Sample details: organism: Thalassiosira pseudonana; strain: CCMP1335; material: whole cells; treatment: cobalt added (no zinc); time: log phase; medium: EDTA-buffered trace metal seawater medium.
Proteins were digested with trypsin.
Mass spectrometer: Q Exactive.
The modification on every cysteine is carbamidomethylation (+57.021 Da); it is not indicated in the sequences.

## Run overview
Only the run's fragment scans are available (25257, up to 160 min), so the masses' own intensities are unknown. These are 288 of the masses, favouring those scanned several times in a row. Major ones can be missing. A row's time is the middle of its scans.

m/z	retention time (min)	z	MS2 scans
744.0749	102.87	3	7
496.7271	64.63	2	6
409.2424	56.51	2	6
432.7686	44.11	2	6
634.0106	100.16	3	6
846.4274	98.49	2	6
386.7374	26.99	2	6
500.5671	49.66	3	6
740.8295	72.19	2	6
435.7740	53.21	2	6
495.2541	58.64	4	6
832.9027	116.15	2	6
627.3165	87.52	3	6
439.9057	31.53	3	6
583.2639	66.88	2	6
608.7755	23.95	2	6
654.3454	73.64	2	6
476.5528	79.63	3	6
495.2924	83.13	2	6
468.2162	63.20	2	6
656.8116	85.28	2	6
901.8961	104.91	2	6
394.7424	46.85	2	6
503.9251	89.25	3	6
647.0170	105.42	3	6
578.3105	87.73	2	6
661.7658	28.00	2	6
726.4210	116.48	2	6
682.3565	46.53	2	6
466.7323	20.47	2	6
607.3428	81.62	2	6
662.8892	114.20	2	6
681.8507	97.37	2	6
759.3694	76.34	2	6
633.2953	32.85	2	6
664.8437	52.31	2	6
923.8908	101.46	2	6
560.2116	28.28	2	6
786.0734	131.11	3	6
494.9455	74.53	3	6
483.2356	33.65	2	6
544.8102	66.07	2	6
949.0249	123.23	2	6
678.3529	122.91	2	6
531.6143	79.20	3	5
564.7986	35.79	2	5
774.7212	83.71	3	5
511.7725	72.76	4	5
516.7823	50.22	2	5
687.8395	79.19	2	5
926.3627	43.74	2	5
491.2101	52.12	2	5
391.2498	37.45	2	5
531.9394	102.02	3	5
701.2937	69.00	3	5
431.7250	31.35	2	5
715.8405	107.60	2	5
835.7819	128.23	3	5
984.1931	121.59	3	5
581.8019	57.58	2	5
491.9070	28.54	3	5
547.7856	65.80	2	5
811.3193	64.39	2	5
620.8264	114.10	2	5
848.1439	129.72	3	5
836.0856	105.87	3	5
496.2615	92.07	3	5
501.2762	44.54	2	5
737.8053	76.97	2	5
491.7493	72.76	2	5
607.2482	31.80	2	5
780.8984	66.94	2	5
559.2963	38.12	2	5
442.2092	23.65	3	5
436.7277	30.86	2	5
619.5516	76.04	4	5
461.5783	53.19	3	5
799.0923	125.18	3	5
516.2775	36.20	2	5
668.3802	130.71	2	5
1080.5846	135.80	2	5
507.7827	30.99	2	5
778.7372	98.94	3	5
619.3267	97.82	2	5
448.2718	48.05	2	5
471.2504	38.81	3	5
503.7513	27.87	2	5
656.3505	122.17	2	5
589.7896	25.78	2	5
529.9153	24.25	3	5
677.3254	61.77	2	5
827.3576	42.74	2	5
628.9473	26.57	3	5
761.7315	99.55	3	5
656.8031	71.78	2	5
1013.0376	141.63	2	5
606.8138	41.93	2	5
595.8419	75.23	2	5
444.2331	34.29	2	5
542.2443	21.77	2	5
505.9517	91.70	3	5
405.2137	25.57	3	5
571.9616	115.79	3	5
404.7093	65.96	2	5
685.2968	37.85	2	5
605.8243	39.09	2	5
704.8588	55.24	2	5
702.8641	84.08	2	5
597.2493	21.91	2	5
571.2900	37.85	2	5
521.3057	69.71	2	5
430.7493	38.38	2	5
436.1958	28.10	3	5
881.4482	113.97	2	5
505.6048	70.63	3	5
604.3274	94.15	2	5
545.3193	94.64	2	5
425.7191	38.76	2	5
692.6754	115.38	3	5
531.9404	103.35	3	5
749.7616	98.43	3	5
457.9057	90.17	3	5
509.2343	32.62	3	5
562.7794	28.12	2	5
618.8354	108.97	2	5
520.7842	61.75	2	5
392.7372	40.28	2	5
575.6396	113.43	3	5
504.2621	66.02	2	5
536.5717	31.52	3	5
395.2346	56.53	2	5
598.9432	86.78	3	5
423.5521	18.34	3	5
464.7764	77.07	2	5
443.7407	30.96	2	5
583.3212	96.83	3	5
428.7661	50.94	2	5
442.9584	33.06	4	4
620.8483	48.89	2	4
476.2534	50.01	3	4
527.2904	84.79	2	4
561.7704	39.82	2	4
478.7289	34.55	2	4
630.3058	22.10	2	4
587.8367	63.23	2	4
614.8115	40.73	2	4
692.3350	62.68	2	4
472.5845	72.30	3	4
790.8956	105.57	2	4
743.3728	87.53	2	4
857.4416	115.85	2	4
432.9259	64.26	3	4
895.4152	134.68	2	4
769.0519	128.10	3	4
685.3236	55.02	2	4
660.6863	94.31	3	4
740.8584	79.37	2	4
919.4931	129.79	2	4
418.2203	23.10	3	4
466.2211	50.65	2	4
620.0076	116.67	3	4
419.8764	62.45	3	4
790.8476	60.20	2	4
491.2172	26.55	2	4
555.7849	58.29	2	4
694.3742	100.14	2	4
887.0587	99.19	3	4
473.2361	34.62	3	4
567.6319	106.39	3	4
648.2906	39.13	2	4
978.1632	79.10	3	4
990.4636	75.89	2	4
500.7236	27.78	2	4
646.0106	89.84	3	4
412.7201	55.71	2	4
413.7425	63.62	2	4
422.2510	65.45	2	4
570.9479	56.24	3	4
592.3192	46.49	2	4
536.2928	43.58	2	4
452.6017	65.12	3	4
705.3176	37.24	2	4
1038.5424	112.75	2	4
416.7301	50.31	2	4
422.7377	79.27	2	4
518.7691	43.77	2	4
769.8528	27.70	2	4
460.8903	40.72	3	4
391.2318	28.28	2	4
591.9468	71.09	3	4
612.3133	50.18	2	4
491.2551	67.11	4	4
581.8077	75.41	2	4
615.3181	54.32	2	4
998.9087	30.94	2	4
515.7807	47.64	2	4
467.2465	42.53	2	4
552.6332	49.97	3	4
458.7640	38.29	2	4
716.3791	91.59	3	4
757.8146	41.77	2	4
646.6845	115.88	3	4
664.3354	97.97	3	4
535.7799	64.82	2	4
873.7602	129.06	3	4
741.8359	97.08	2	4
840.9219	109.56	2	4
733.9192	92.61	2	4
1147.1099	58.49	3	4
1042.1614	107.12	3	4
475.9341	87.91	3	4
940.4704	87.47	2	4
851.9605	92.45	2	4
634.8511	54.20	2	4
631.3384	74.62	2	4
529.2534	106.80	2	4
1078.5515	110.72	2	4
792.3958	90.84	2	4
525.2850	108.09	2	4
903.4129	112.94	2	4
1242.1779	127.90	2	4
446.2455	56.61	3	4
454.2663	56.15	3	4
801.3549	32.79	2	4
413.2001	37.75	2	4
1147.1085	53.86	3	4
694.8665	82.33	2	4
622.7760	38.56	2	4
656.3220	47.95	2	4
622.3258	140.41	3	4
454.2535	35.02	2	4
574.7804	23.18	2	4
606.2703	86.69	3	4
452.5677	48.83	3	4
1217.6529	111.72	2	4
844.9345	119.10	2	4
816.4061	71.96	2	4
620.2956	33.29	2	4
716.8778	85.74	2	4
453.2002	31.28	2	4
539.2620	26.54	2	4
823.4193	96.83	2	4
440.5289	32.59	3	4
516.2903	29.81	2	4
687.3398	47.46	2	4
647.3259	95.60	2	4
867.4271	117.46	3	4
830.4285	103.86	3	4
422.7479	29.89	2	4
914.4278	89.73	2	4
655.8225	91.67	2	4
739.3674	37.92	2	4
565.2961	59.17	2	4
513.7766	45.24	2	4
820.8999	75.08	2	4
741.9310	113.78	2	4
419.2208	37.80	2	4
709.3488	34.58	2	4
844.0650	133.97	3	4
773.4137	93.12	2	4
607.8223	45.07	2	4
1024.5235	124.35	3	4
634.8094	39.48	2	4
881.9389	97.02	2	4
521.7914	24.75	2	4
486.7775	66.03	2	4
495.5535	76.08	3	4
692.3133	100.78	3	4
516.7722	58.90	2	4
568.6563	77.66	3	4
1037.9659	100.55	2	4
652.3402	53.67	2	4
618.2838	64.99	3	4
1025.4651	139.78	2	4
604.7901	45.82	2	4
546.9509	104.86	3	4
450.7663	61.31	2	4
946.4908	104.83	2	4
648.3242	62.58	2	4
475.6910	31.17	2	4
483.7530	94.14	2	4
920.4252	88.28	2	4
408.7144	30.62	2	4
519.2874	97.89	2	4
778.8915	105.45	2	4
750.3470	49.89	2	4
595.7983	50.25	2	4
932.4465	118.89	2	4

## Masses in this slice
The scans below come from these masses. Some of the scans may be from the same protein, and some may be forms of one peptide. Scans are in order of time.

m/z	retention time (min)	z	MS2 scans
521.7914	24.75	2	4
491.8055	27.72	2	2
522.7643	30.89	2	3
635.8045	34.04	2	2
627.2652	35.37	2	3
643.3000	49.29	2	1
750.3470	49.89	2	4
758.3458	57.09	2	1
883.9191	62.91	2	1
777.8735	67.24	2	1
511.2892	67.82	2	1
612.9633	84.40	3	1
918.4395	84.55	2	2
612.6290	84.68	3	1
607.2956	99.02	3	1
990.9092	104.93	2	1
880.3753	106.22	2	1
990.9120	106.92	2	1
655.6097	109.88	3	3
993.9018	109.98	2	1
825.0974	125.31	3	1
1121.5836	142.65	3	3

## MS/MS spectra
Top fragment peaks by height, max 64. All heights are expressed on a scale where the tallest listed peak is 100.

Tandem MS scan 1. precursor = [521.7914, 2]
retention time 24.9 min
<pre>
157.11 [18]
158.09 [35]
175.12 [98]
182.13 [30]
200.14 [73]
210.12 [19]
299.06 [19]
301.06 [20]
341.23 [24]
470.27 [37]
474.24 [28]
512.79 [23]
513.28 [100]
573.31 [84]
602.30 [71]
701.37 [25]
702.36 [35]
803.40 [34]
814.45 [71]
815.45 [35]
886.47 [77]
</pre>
Candidate: RAIELNNGR 99%
From: Fucoxanthin chlorophyll a/c protein 8 (Lhcf8, B8C261, Thalassiosira pseudonana)
Marked peaks:
ion	m/z
y1-H2O	157.11
y1-NH3	158.09
y1	175.12
b3	341.23
b4	470.27
precursor-H2O^2	512.79
precursor-NH3^2	513.28
y5	573.31
y7	815.45
y8	886.47

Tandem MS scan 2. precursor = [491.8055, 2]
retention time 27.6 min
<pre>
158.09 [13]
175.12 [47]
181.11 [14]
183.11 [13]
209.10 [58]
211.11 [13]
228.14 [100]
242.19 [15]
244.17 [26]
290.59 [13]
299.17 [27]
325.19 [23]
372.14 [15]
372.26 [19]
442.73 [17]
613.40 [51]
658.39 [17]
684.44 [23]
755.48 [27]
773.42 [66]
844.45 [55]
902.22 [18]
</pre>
Candidate: LNAAGAIKPK 99%
From: ATP synthase subunit b (THAPSDRAFT_24864, B8CCH4, Thalassiosira pseudonana)
Marked peaks:
ion	m/z
b2-NH3	211.11
b2	228.14
internal IK	242.19
y2	244.17
b3	299.17
y3	372.26
y6	613.40
y7	684.44
y8	755.48

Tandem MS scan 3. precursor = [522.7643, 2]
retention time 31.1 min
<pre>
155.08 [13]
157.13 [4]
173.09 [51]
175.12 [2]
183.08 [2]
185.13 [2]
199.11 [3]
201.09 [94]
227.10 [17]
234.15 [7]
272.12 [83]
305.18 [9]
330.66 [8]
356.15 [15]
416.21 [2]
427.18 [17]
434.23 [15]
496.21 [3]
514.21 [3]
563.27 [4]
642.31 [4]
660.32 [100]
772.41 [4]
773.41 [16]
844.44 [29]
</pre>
Candidate: AEALPEEASK 99%
From: ATP synthase subunit b (THAPSDRAFT_24864, B8CCH4, Thalassiosira pseudonana)
Marked peaks:
ion	m/z
internal AL-CO	157.13
a2	173.09
b2-H2O	183.08
internal AL	185.13
internal PE-CO	199.11
b2	201.09
internal PE	227.10
y2	234.15
b3	272.12
y3	305.18
y6^2	330.66
internal PEE	356.15
y4-H2O	416.21
internal PEEA	427.18
y4	434.23
y5	563.27
y6-H2O	642.31
y6	660.32
y7	773.41
y8	844.44

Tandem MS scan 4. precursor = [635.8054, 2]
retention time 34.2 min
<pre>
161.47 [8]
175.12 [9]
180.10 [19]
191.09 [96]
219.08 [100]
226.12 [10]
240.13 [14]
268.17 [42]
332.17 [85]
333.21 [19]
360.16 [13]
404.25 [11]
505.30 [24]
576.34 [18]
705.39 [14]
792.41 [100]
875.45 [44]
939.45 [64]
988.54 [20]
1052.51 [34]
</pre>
Candidate: M[+15.9949]ALM[+15.9949]SEATASVK 99%
From: ATP synthase subunit b (THAPSDRAFT_24864, B8CCH4, Thalassiosira pseudonana)
Marked peaks:
ion	m/z
a2	191.09
b2	219.08
b3-CH4SO	268.17
b3	332.17
y3	333.21
y4	404.25
y5	505.30
y6	576.34
y7	705.39
y8	792.41
y9-CH4SO	875.45
y9	939.45

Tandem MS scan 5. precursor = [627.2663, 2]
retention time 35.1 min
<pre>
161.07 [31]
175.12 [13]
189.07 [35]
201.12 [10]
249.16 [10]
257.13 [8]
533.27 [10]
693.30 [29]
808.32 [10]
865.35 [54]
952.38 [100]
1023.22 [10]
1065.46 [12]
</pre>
Candidate: GMLSGDCTQER 99%
From: Fucoxanthin chlorophyll a/c protein 8 (Lhcf8, B8C261, Thalassiosira pseudonana)
Marked peaks:
ion	m/z
a2	161.07
y1	175.12
b2	189.07
internal LS	201.12
y4	533.27
y5	693.30
y6	808.32
y7	865.35
y8	952.38
y9	1065.46

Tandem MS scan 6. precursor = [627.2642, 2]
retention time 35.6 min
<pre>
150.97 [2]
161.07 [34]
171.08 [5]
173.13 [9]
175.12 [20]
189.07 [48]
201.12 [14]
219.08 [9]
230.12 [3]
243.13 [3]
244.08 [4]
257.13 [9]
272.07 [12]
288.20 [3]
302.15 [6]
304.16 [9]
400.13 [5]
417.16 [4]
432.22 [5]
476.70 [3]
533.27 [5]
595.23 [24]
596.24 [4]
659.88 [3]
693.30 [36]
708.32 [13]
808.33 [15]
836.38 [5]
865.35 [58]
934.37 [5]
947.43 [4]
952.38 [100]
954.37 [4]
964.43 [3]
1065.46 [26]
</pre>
The same precursor as scan 5. Recurring here: that scan's b2, y1, y4, y5, y6, y7, y8 and y9.
Candidate: GMLSGDCTQER 99%
From: Fucoxanthin chlorophyll a/c protein 8 (Lhcf8, B8C261, Thalassiosira pseudonana)
Marked peaks:
ion	m/z
a2	161.07
internal LS-CO	173.13
y1	175.12
b2	189.07
internal LS	201.12
internal TQ	230.12
b3	302.15
y2	304.16
y3	432.22
y8^2	476.70
y4	533.27
y5	693.30
y6	808.33
y7	865.35
y8-H2O	934.37
y8	952.38
y9	1065.46

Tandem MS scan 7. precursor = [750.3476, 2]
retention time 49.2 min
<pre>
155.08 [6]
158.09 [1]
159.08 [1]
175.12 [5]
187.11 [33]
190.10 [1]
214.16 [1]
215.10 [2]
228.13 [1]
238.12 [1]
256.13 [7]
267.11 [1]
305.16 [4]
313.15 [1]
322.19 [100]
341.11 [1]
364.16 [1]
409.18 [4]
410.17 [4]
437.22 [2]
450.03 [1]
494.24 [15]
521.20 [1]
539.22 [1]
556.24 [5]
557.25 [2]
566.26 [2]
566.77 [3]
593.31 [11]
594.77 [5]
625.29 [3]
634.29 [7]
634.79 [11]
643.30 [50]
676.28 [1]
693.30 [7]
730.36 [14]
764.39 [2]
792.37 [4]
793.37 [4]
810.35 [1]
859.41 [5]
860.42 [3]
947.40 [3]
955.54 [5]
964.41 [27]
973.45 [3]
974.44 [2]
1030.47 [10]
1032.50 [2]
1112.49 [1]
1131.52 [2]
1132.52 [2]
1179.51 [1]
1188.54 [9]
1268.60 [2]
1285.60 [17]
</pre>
Candidate: DVPGTGNEHVGDFR 99%
From: Fucoxanthin chlorophyll a/c protein 8 (Lhcf8, B8C261, Thalassiosira pseudonana)
Marked peaks:
ion	m/z
internal PG	155.08
y1-NH3	158.09
internal GT	159.08
y1	175.12
a2	187.11
b2	215.10
internal PGT-H2O	238.12
internal PGT	256.13
internal EH	267.11
y2-NH3	305.16
internal PGTG	313.15
y2	322.19
internal HVGD	409.18
y3	437.22
y4	494.24
internal PGTGNE	556.24
y10-H2O^2	557.25
y10^2	566.26
y5	593.31
y11^2	594.77
y12-H2O^2	634.29
y12-NH3^2	634.79
y12^2	643.30
y6	730.36
y7	859.41
y8	973.45
y9	1030.47
y10	1131.52
y10 13C	1132.52
y11	1188.54
y12	1285.60

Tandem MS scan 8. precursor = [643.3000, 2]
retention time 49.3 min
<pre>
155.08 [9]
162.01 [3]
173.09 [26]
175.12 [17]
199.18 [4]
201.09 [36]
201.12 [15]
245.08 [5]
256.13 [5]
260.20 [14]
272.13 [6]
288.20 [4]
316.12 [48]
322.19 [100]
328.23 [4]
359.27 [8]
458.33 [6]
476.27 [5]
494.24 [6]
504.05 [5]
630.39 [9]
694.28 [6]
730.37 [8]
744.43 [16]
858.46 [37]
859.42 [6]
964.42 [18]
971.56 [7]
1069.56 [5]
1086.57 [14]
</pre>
Compared with scan 7, the neutral mass is about 214.10 Da lighter. Shared peaks include scan 7's y1, y2, y4 and y6.
Candidate: PGTGNEHVGDFR 99%
From: Fucoxanthin chlorophyll a/c protein 8 (Lhcf8, B8C261, Thalassiosira pseudonana)
Marked peaks:
ion	m/z
b2	155.08
y1	175.12
b3	256.13
internal VGD	272.13
y2	322.19
y4	494.24
y6	730.37
b10	964.42

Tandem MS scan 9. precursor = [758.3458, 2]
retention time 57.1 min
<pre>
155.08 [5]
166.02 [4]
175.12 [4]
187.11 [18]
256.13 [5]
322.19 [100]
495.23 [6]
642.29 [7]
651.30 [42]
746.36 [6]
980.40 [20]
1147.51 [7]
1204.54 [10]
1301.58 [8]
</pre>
Compared with scan 7, the neutral mass is about 16.00 Da heavier. Shared peaks include that scan's y1 and y2. Moved by the same mass, divided by the ion's charge: that scan's y6 to 746.36, y10 to 1147.51, y11 to 1204.54, y12 to 1301.58, y12^2 to 651.30.
Candidate: DVPGTGNEH[+15.9949]VGDFR 70%
From: Fucoxanthin chlorophyll a/c protein 8 (Lhcf8, B8C261, Thalassiosira pseudonana), if the peptide is right
Marked peaks:
ion	m/z
internal PG	155.08
y1	175.12
a2	187.11
internal PGT	256.13
y2	322.19
y8^2	495.23
y12-H2O^2	642.29
y12^2	651.30
y6	746.36
y10	1147.51
y11	1204.54
y12	1301.58

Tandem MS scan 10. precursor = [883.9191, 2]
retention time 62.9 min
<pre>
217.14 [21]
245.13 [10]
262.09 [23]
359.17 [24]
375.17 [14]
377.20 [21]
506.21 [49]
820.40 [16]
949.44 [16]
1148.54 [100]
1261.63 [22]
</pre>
Candidate: MLNM[+15.9949]IAQEETNVTEK 95%
From: ATP synthase subunit b (THAPSDRAFT_24864, B8CCH4, Thalassiosira pseudonana)
Marked peaks:
ion	m/z
a2	217.14
b2	245.13
internal NM[+15.9949]	262.09
b3	359.17
internal LNM[+15.9949]	375.17
y3	377.20
b4	506.21
y7	820.40
y8	949.44
y10	1148.54
y11	1261.63

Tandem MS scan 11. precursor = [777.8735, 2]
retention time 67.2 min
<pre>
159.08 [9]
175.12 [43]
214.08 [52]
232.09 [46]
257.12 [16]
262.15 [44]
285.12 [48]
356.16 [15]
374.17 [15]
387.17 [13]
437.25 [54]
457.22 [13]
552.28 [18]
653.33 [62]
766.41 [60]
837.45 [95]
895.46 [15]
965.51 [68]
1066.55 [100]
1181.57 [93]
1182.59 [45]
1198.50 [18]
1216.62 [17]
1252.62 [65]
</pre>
Candidate: SGSAADTQALTDYVR 99%
From: Proteasome subunit beta (PSB6, B8BZW7, Thalassiosira pseudonana)
Marked peaks:
ion	m/z
internal SA	159.08
y1	175.12
b3-H2O	214.08
b3	232.09
b4-H2O	285.12
b5-H2O	356.16
b5	374.17
y3	437.25
y4	552.28
y5	653.33
y6	766.41
y7	837.45
y8	965.51
y9	1066.55
y10	1181.57
y11	1252.62

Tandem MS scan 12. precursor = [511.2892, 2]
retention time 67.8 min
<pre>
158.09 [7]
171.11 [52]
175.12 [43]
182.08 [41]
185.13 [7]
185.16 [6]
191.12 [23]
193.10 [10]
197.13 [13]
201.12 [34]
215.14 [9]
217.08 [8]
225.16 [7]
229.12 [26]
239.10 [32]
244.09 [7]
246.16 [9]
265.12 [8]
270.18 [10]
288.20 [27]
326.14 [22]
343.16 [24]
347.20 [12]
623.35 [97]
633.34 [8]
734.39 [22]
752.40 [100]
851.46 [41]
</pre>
Candidate: GLVEIYTAR 99%
From: GPR180/TMEM145 transmembrane domain-containing protein (THAPSDRAFT_1417, B8BQW3, Thalassiosira pseudonana)
Marked peaks:
ion	m/z
y1-NH3	158.09
b2	171.11
y1	175.12
internal VE-CO	201.12
internal VE	229.12
y2	246.16
internal YT	265.12
b3	270.18
y3	347.20
y5	623.35
y6-H2O	734.39
y6	752.40
y7	851.46

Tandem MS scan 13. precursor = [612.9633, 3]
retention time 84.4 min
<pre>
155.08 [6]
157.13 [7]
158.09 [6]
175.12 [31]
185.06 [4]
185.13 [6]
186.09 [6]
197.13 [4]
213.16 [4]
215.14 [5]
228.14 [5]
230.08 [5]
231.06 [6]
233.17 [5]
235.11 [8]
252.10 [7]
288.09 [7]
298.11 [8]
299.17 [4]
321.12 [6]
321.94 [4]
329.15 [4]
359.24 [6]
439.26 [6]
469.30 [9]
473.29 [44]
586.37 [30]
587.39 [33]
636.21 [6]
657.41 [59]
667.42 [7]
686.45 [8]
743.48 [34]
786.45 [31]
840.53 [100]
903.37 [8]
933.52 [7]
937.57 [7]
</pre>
Candidate: ANQNM[+15.9949]VNDFEAINALR picked at isotope +1 99%
From: ATP synthase subunit b (THAPSDRAFT_24864, B8CCH4, Thalassiosira pseudonana)
Marked peaks:
ion	m/z
internal AI-CO	157.13
a2	158.09
y1	175.12
internal AI	185.13
b2	186.09
internal IN	228.14
internal ND	230.08
internal AIN	299.17
internal VND	329.15
y3	359.24
y4	473.29
y5	586.37
y6	657.41
y7	786.45
b8	903.37
y8	933.52

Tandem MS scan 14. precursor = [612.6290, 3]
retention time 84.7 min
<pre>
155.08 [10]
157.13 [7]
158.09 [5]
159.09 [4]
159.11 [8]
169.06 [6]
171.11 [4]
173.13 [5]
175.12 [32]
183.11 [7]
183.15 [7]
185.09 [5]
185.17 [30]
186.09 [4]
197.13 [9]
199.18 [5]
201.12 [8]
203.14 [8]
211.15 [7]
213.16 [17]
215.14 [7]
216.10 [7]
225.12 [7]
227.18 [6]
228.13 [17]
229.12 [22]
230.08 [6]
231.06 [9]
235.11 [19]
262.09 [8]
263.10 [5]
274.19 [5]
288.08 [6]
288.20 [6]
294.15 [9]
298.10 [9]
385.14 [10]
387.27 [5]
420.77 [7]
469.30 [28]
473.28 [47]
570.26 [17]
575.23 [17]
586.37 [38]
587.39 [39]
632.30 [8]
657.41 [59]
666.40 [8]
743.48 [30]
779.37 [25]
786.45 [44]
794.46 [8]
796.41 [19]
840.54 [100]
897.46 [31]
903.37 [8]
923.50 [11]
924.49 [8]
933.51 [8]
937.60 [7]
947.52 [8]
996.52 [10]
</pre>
Candidate: ANQNM[+15.9949]VNDFEAINALR 99%
From: ATP synthase subunit b (THAPSDRAFT_24864, B8CCH4, Thalassiosira pseudonana)
Marked peaks:
ion	m/z
a2	158.09
b2-NH3	169.06
y1	175.12
b2	186.09
y2	288.20
y4	473.28
b5	575.23
y5	586.37
y6	657.41
y7	786.45
b8	903.37
y8	933.51

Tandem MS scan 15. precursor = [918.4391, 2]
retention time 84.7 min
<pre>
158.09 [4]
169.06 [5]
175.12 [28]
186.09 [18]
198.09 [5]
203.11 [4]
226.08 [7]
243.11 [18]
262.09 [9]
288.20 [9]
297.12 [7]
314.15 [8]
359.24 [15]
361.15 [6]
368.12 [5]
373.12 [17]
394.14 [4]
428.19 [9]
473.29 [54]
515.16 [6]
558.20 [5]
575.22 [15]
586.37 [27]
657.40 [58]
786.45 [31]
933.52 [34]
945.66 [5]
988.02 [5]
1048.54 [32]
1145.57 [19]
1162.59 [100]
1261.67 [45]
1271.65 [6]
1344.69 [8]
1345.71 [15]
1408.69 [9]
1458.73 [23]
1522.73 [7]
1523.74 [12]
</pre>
The same neutral mass as scan 14, at another charge and at about the same time. Recurring here: that scan's b5, y1, y2, y4, y5, y6, y7 and y8.
Candidate: ANQNM[+15.9949]VNDFEAINALR 99%
From: ATP synthase subunit b (THAPSDRAFT_24864, B8CCH4, Thalassiosira pseudonana)
Marked peaks:
ion	m/z
a2	158.09
b2-NH3	169.06
y1	175.12
b2	186.09
internal NQ	243.11
internal NM[+15.9949]	262.09
y2	288.20
b3-NH3	297.12
b3	314.15
y3	359.24
internal NM[+15.9949]V	361.15
b4	428.19
y4	473.29
b5-NH3	558.20
b5	575.22
y5	586.37
y6	657.40
y7	786.45
y8	933.52
y9	1048.54
y10-NH3	1145.57
y10	1162.59
y11	1261.67
y12-CH4SO	1344.69
y12	1408.69
y13	1522.73
y13 13C	1523.74

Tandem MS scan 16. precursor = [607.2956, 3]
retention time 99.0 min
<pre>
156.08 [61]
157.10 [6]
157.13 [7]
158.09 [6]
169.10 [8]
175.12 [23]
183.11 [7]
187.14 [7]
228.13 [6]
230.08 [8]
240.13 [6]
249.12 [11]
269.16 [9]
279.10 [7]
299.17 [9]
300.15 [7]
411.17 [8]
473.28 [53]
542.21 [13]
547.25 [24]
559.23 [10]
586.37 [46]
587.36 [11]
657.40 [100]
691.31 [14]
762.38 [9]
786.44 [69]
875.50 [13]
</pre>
Relative to scan 15, this peptide measures about 16.00 Da lighter. Recurring here: scan 15's y1, y4, y5, y6 and y7. Moved by the same mass: that scan's b5 to 559.23.
Candidate: ANQNMVNDFEAINALR 90%
From: ATP synthase subunit b (THAPSDRAFT_24864, B8CCH4, Thalassiosira pseudonana)
Marked peaks:
ion	m/z
a2	158.09
y1	175.12
internal IN	228.13
internal ND	230.08
internal AIN	299.17
b4-NH3	411.17
y4	473.28
b5-NH3	542.21
b5	559.23
y5	586.37
y6	657.40
y7	786.44

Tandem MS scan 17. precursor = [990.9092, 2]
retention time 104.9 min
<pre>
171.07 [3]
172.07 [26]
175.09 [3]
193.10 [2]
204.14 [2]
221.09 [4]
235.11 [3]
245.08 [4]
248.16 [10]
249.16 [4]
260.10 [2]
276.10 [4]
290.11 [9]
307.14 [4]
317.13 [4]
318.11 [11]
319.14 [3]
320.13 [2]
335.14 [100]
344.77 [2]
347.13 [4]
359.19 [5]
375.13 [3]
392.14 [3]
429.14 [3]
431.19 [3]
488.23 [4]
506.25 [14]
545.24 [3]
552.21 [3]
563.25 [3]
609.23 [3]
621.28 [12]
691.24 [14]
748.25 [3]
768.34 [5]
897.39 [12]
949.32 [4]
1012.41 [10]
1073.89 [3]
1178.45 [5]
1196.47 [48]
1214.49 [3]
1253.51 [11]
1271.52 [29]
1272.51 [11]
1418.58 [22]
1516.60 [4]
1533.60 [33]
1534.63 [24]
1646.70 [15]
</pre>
Candidate: NGYIDFGW[+15.9949]DEFDEETK 90%
From: Fucoxanthin chlorophyll a/c protein 8 (Lhcf8, B8C261, Thalassiosira pseudonana)
Marked peaks:
ion	m/z
b2	172.07
internal GY-CO	193.10
internal GY	221.09
internal DE	245.08
y2	248.16
internal GW[+15.9949]	260.10
a3	307.14
b3-H2O	317.13
b3-NH3	318.11
internal DFG	320.13
b3	335.14
y3-H2O	359.19
internal GW[+15.9949]D	375.13
b4-NH3	431.19
y4-H2O	488.23
y4	506.25
b5-H2O	545.24
b5	563.25
y5	621.28
y6	768.34
y7	897.39
y8	1012.41
b10-NH3	1196.47
y9	1214.49
y10-H2O	1253.51
y10	1271.52
y11	1418.58
y12-NH3	1516.60
y12	1533.60
y13	1646.70

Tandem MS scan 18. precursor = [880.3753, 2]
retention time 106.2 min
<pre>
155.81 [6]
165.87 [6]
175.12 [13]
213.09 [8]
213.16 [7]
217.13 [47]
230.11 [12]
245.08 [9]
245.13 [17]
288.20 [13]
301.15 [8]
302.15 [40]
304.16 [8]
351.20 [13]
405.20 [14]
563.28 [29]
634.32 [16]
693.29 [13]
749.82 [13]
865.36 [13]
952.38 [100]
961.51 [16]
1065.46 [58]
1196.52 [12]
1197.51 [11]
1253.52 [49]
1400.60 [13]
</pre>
Compared with scan 5, the neutral mass is about 506.22 Da heavier. Recurring here: scan 5's y1, y5, y7, y8 and y9.
Candidate: FDPFGMLSGDCTQER 99%
From: Fucoxanthin chlorophyll a/c protein 8 (Lhcf8, B8C261, Thalassiosira pseudonana)
Marked peaks:
ion	m/z
y1	175.12
internal DP	213.09
internal PF-CO	217.13
internal TQ	230.11
internal PF	245.13
internal PFG	302.15
y2	304.16
y5	693.29
y7	865.36
y8	952.38
y9	1065.46
y10	1196.52
y11	1253.52
y12	1400.60

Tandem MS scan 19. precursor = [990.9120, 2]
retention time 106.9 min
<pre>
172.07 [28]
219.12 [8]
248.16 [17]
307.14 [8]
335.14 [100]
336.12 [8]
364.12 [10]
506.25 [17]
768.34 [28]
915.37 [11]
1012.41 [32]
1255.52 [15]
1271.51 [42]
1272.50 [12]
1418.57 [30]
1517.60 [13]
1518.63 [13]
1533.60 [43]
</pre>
The same precursor as scan 17, but 2 min later. The peaks in common include scan 17's b3, y2, y4, y6, y8, y10, y11 and y12.
Candidate: NGYIDFGW[+15.9949]DEFDEETK 70%
From: Fucoxanthin chlorophyll a/c protein 8 (Lhcf8, B8C261, Thalassiosira pseudonana), if the peptide is right
Marked peaks:
ion	m/z
b2	172.07
y2	248.16
a3	307.14
b3	335.14
y4	506.25
y6	768.34
y8	1012.41
y10	1271.51
y11	1418.57
y12	1533.60

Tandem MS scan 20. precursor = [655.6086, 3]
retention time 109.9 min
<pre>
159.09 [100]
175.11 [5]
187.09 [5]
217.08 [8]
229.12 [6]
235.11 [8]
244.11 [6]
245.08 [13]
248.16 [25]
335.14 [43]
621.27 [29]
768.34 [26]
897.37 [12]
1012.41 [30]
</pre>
Relative to scan 17, this peptide measures about 16.00 Da lighter. Recurring here: scan 17's b3, y2, y5, y6, y7 and y8.
Candidate: NGYIDFGWDEFDEETK 90%
From: Fucoxanthin chlorophyll a/c protein 8 (Lhcf8, B8C261, Thalassiosira pseudonana)
Marked peaks:
ion	m/z
immonium W	159.09
internal DE-CO	217.08
internal ID	229.12
internal GW	244.11
internal DE	245.08
y2	248.16
b3	335.14
y5	621.27
y6	768.34
y7	897.37
y8	1012.41

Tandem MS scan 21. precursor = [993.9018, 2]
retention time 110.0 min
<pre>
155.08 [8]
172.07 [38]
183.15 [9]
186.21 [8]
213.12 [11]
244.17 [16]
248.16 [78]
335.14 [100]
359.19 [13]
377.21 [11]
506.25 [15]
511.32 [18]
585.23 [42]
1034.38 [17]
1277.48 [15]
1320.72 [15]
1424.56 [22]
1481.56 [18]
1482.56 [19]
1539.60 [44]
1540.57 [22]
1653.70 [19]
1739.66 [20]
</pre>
Against scan 20, this peptide measures about 21.99 Da heavier. Shared peaks include that scan's b3 and y2. Moved by the same mass: that scan's y8 to 1034.38.
Candidate: NGYIDFGWDEFDEETK, carrying a sodium ion in place of a proton (+21.982 Da) at an undetermined site 90%
From: Fucoxanthin chlorophyll a/c protein 8 (Lhcf8, B8C261, Thalassiosira pseudonana)
Marked peaks:
ion	m/z
b2	172.07
y2	248.16
b3	335.14
y3-H2O	359.19
y3	377.21
y4	506.25
y8	1034.38
y10	1277.48
y11	1424.56
b12	1481.56
b12 13C	1482.56
y12	1539.60
b14	1739.66

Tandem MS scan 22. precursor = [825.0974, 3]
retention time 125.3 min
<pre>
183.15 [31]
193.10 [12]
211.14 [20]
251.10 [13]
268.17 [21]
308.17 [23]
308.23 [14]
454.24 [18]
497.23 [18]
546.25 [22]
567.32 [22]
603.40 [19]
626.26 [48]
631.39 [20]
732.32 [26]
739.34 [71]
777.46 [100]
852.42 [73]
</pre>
Candidate: MVHEEIIPLGYDADLPIIGHLQ 90%
From: Fucoxanthin chlorophyll a/c protein 8 (Lhcf8, B8C261, Thalassiosira pseudonana)
Marked peaks:
ion	m/z
internal IP-CO	183.15
internal IP	211.14
internal PLG	268.17
internal IGH	308.17
y4	454.24
b4	497.23
y5	567.32
b5	626.26
internal PIIGHL	631.39
b6	739.34
y7	777.46
b7	852.42

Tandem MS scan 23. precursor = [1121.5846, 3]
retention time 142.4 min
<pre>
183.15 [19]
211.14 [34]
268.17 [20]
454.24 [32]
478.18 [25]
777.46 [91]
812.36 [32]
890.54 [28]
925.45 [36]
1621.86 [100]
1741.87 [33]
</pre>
Candidate: AAM[+15.9949]MGILGLM[+15.9949]VHEEIIPLGYDADLPIIGHLQ 30% or AAMM[+15.9949]GILGLM[+15.9949]VHEEIIPLGYDADLPIIGHLQ 25%
These differ only in where the modification sits.
From: Fucoxanthin chlorophyll a/c protein 8 (Lhcf8, B8C261, Thalassiosira pseudonana), if the peptide is right
Marked peaks under the best match:
ion	m/z
internal IP-CO	183.15
internal IP	211.14
y4	454.24
b5	478.18
y7	777.46
y8	890.54
y15	1621.86
b16	1741.87

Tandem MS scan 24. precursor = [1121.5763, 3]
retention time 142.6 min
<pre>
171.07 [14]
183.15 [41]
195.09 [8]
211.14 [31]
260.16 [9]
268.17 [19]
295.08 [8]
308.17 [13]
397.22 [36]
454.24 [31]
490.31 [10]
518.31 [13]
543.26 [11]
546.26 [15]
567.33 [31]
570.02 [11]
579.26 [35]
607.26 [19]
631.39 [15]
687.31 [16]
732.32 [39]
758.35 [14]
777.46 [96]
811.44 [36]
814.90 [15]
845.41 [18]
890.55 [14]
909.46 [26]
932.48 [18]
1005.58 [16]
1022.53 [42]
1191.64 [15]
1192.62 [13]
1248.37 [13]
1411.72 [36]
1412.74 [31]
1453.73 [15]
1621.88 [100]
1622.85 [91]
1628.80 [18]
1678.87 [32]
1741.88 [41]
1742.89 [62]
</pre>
Against scan 22, the neutral mass is about 889.44 Da heavier. The peaks in common include scan 22's y4, y5 and y7. Shifted by that mass: scan 22's b6 to 1628.80 (b15 here), b7 to 1741.88 (b16 here).
Candidate: AAM[+15.9949]M[+15.9949]GILGLMVHEEIIPLGYDADLPIIGHLQ 85%
From: Fucoxanthin chlorophyll a/c protein 8 (Lhcf8, B8C261, Thalassiosira pseudonana)
Marked peaks:
ion	m/z
internal IP-CO	183.15
internal GH	195.09
internal IP	211.14
y2	260.16
internal PLG	268.17
internal M[+15.9949]M[+15.9949]	295.08
internal IGH	308.17
y3	397.22
y4	454.24
internal PIIGH	518.31
b6-CH4SO	543.26
internal PLGYD	546.26
y5	567.33
a6	579.26
b6	607.26
internal PIIGHL	631.39
b14^2	758.35
y7	777.46
y15^2	811.44
b15^2	814.90
y8	890.55
y9	1005.58
y11	1191.64
y13	1411.72
y15	1621.88
b15	1628.80
b16	1741.88
b16 13C	1742.89

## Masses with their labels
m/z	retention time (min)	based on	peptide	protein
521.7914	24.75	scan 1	RAIELNNGR	Lhcf8
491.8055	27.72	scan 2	LNAAGAIKPK	ATP synthase subunit b (B8CCH4)
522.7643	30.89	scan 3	AEALPEEASK	ATP synthase subunit b (B8CCH4)
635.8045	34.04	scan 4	M[+15.9949]ALM[+15.9949]SEATASVK	ATP synthase subunit b (B8CCH4)
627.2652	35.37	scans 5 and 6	GMLSGDCTQER	Lhcf8
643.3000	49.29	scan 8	PGTGNEHVGDFR	Lhcf8
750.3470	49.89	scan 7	DVPGTGNEHVGDFR	Lhcf8
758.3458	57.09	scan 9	DVPGTGNEH[+15.9949]VGDFR (uncertain)	Lhcf8, if the peptide is right
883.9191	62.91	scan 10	MLNM[+15.9949]IAQEETNVTEK	ATP synthase subunit b (B8CCH4)
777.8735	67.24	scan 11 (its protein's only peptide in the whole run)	SGSAADTQALTDYVR	PSB6 (rests on one peptide)
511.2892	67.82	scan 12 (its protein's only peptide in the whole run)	GLVEIYTAR	GPR180/TMEM145 transmembrane domain-containing protein (B8BQW3) (rests on one peptide)
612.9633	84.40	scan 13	ANQNM[+15.9949]VNDFEAINALR picked at isotope +1	ATP synthase subunit b (B8CCH4)
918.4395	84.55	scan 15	ANQNM[+15.9949]VNDFEAINALR	ATP synthase subunit b (B8CCH4)
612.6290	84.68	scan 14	ANQNM[+15.9949]VNDFEAINALR	ATP synthase subunit b (B8CCH4)
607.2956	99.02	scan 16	ANQNMVNDFEAINALR	ATP synthase subunit b (B8CCH4)
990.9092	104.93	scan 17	NGYIDFGW[+15.9949]DEFDEETK	Lhcf8
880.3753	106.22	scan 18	FDPFGMLSGDCTQER	Lhcf8
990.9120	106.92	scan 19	NGYIDFGW[+15.9949]DEFDEETK (uncertain)	Lhcf8, if the peptide is right
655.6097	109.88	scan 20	NGYIDFGWDEFDEETK	Lhcf8
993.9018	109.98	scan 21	NGYIDFGWDEFDEETK, carrying a sodium ion in place of a proton (+21.982 Da) at an undetermined site	Lhcf8
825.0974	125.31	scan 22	MVHEEIIPLGYDADLPIIGHLQ	Lhcf8
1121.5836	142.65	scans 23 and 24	AAM[+15.9949]M[+15.9949]GILGLMVHEEIIPLGYDADLPIIGHLQ	Lhcf8

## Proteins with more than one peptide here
- Scans 1, 5, 6, 7, 8, 17, 18, 20, 21, 22 and 24: 8 peptides of Fucoxanthin chlorophyll a/c protein 8 (Lhcf8, B8C261, Thalassiosira pseudonana). These scans cover residues 91-105, 185-214 and 218-257 of its 257 residues. Scans 9, 19 and 23 may belong here too.
- Scans 2, 3, 4, 10, 13, 14, 15 and 16: 5 peptides of ATP synthase subunit b (THAPSDRAFT_24864, B8CCH4, Thalassiosira pseudonana). These scans cover residues 15-24, 116-131, 138-147, 157-171 and 174-185 of its 274 residues.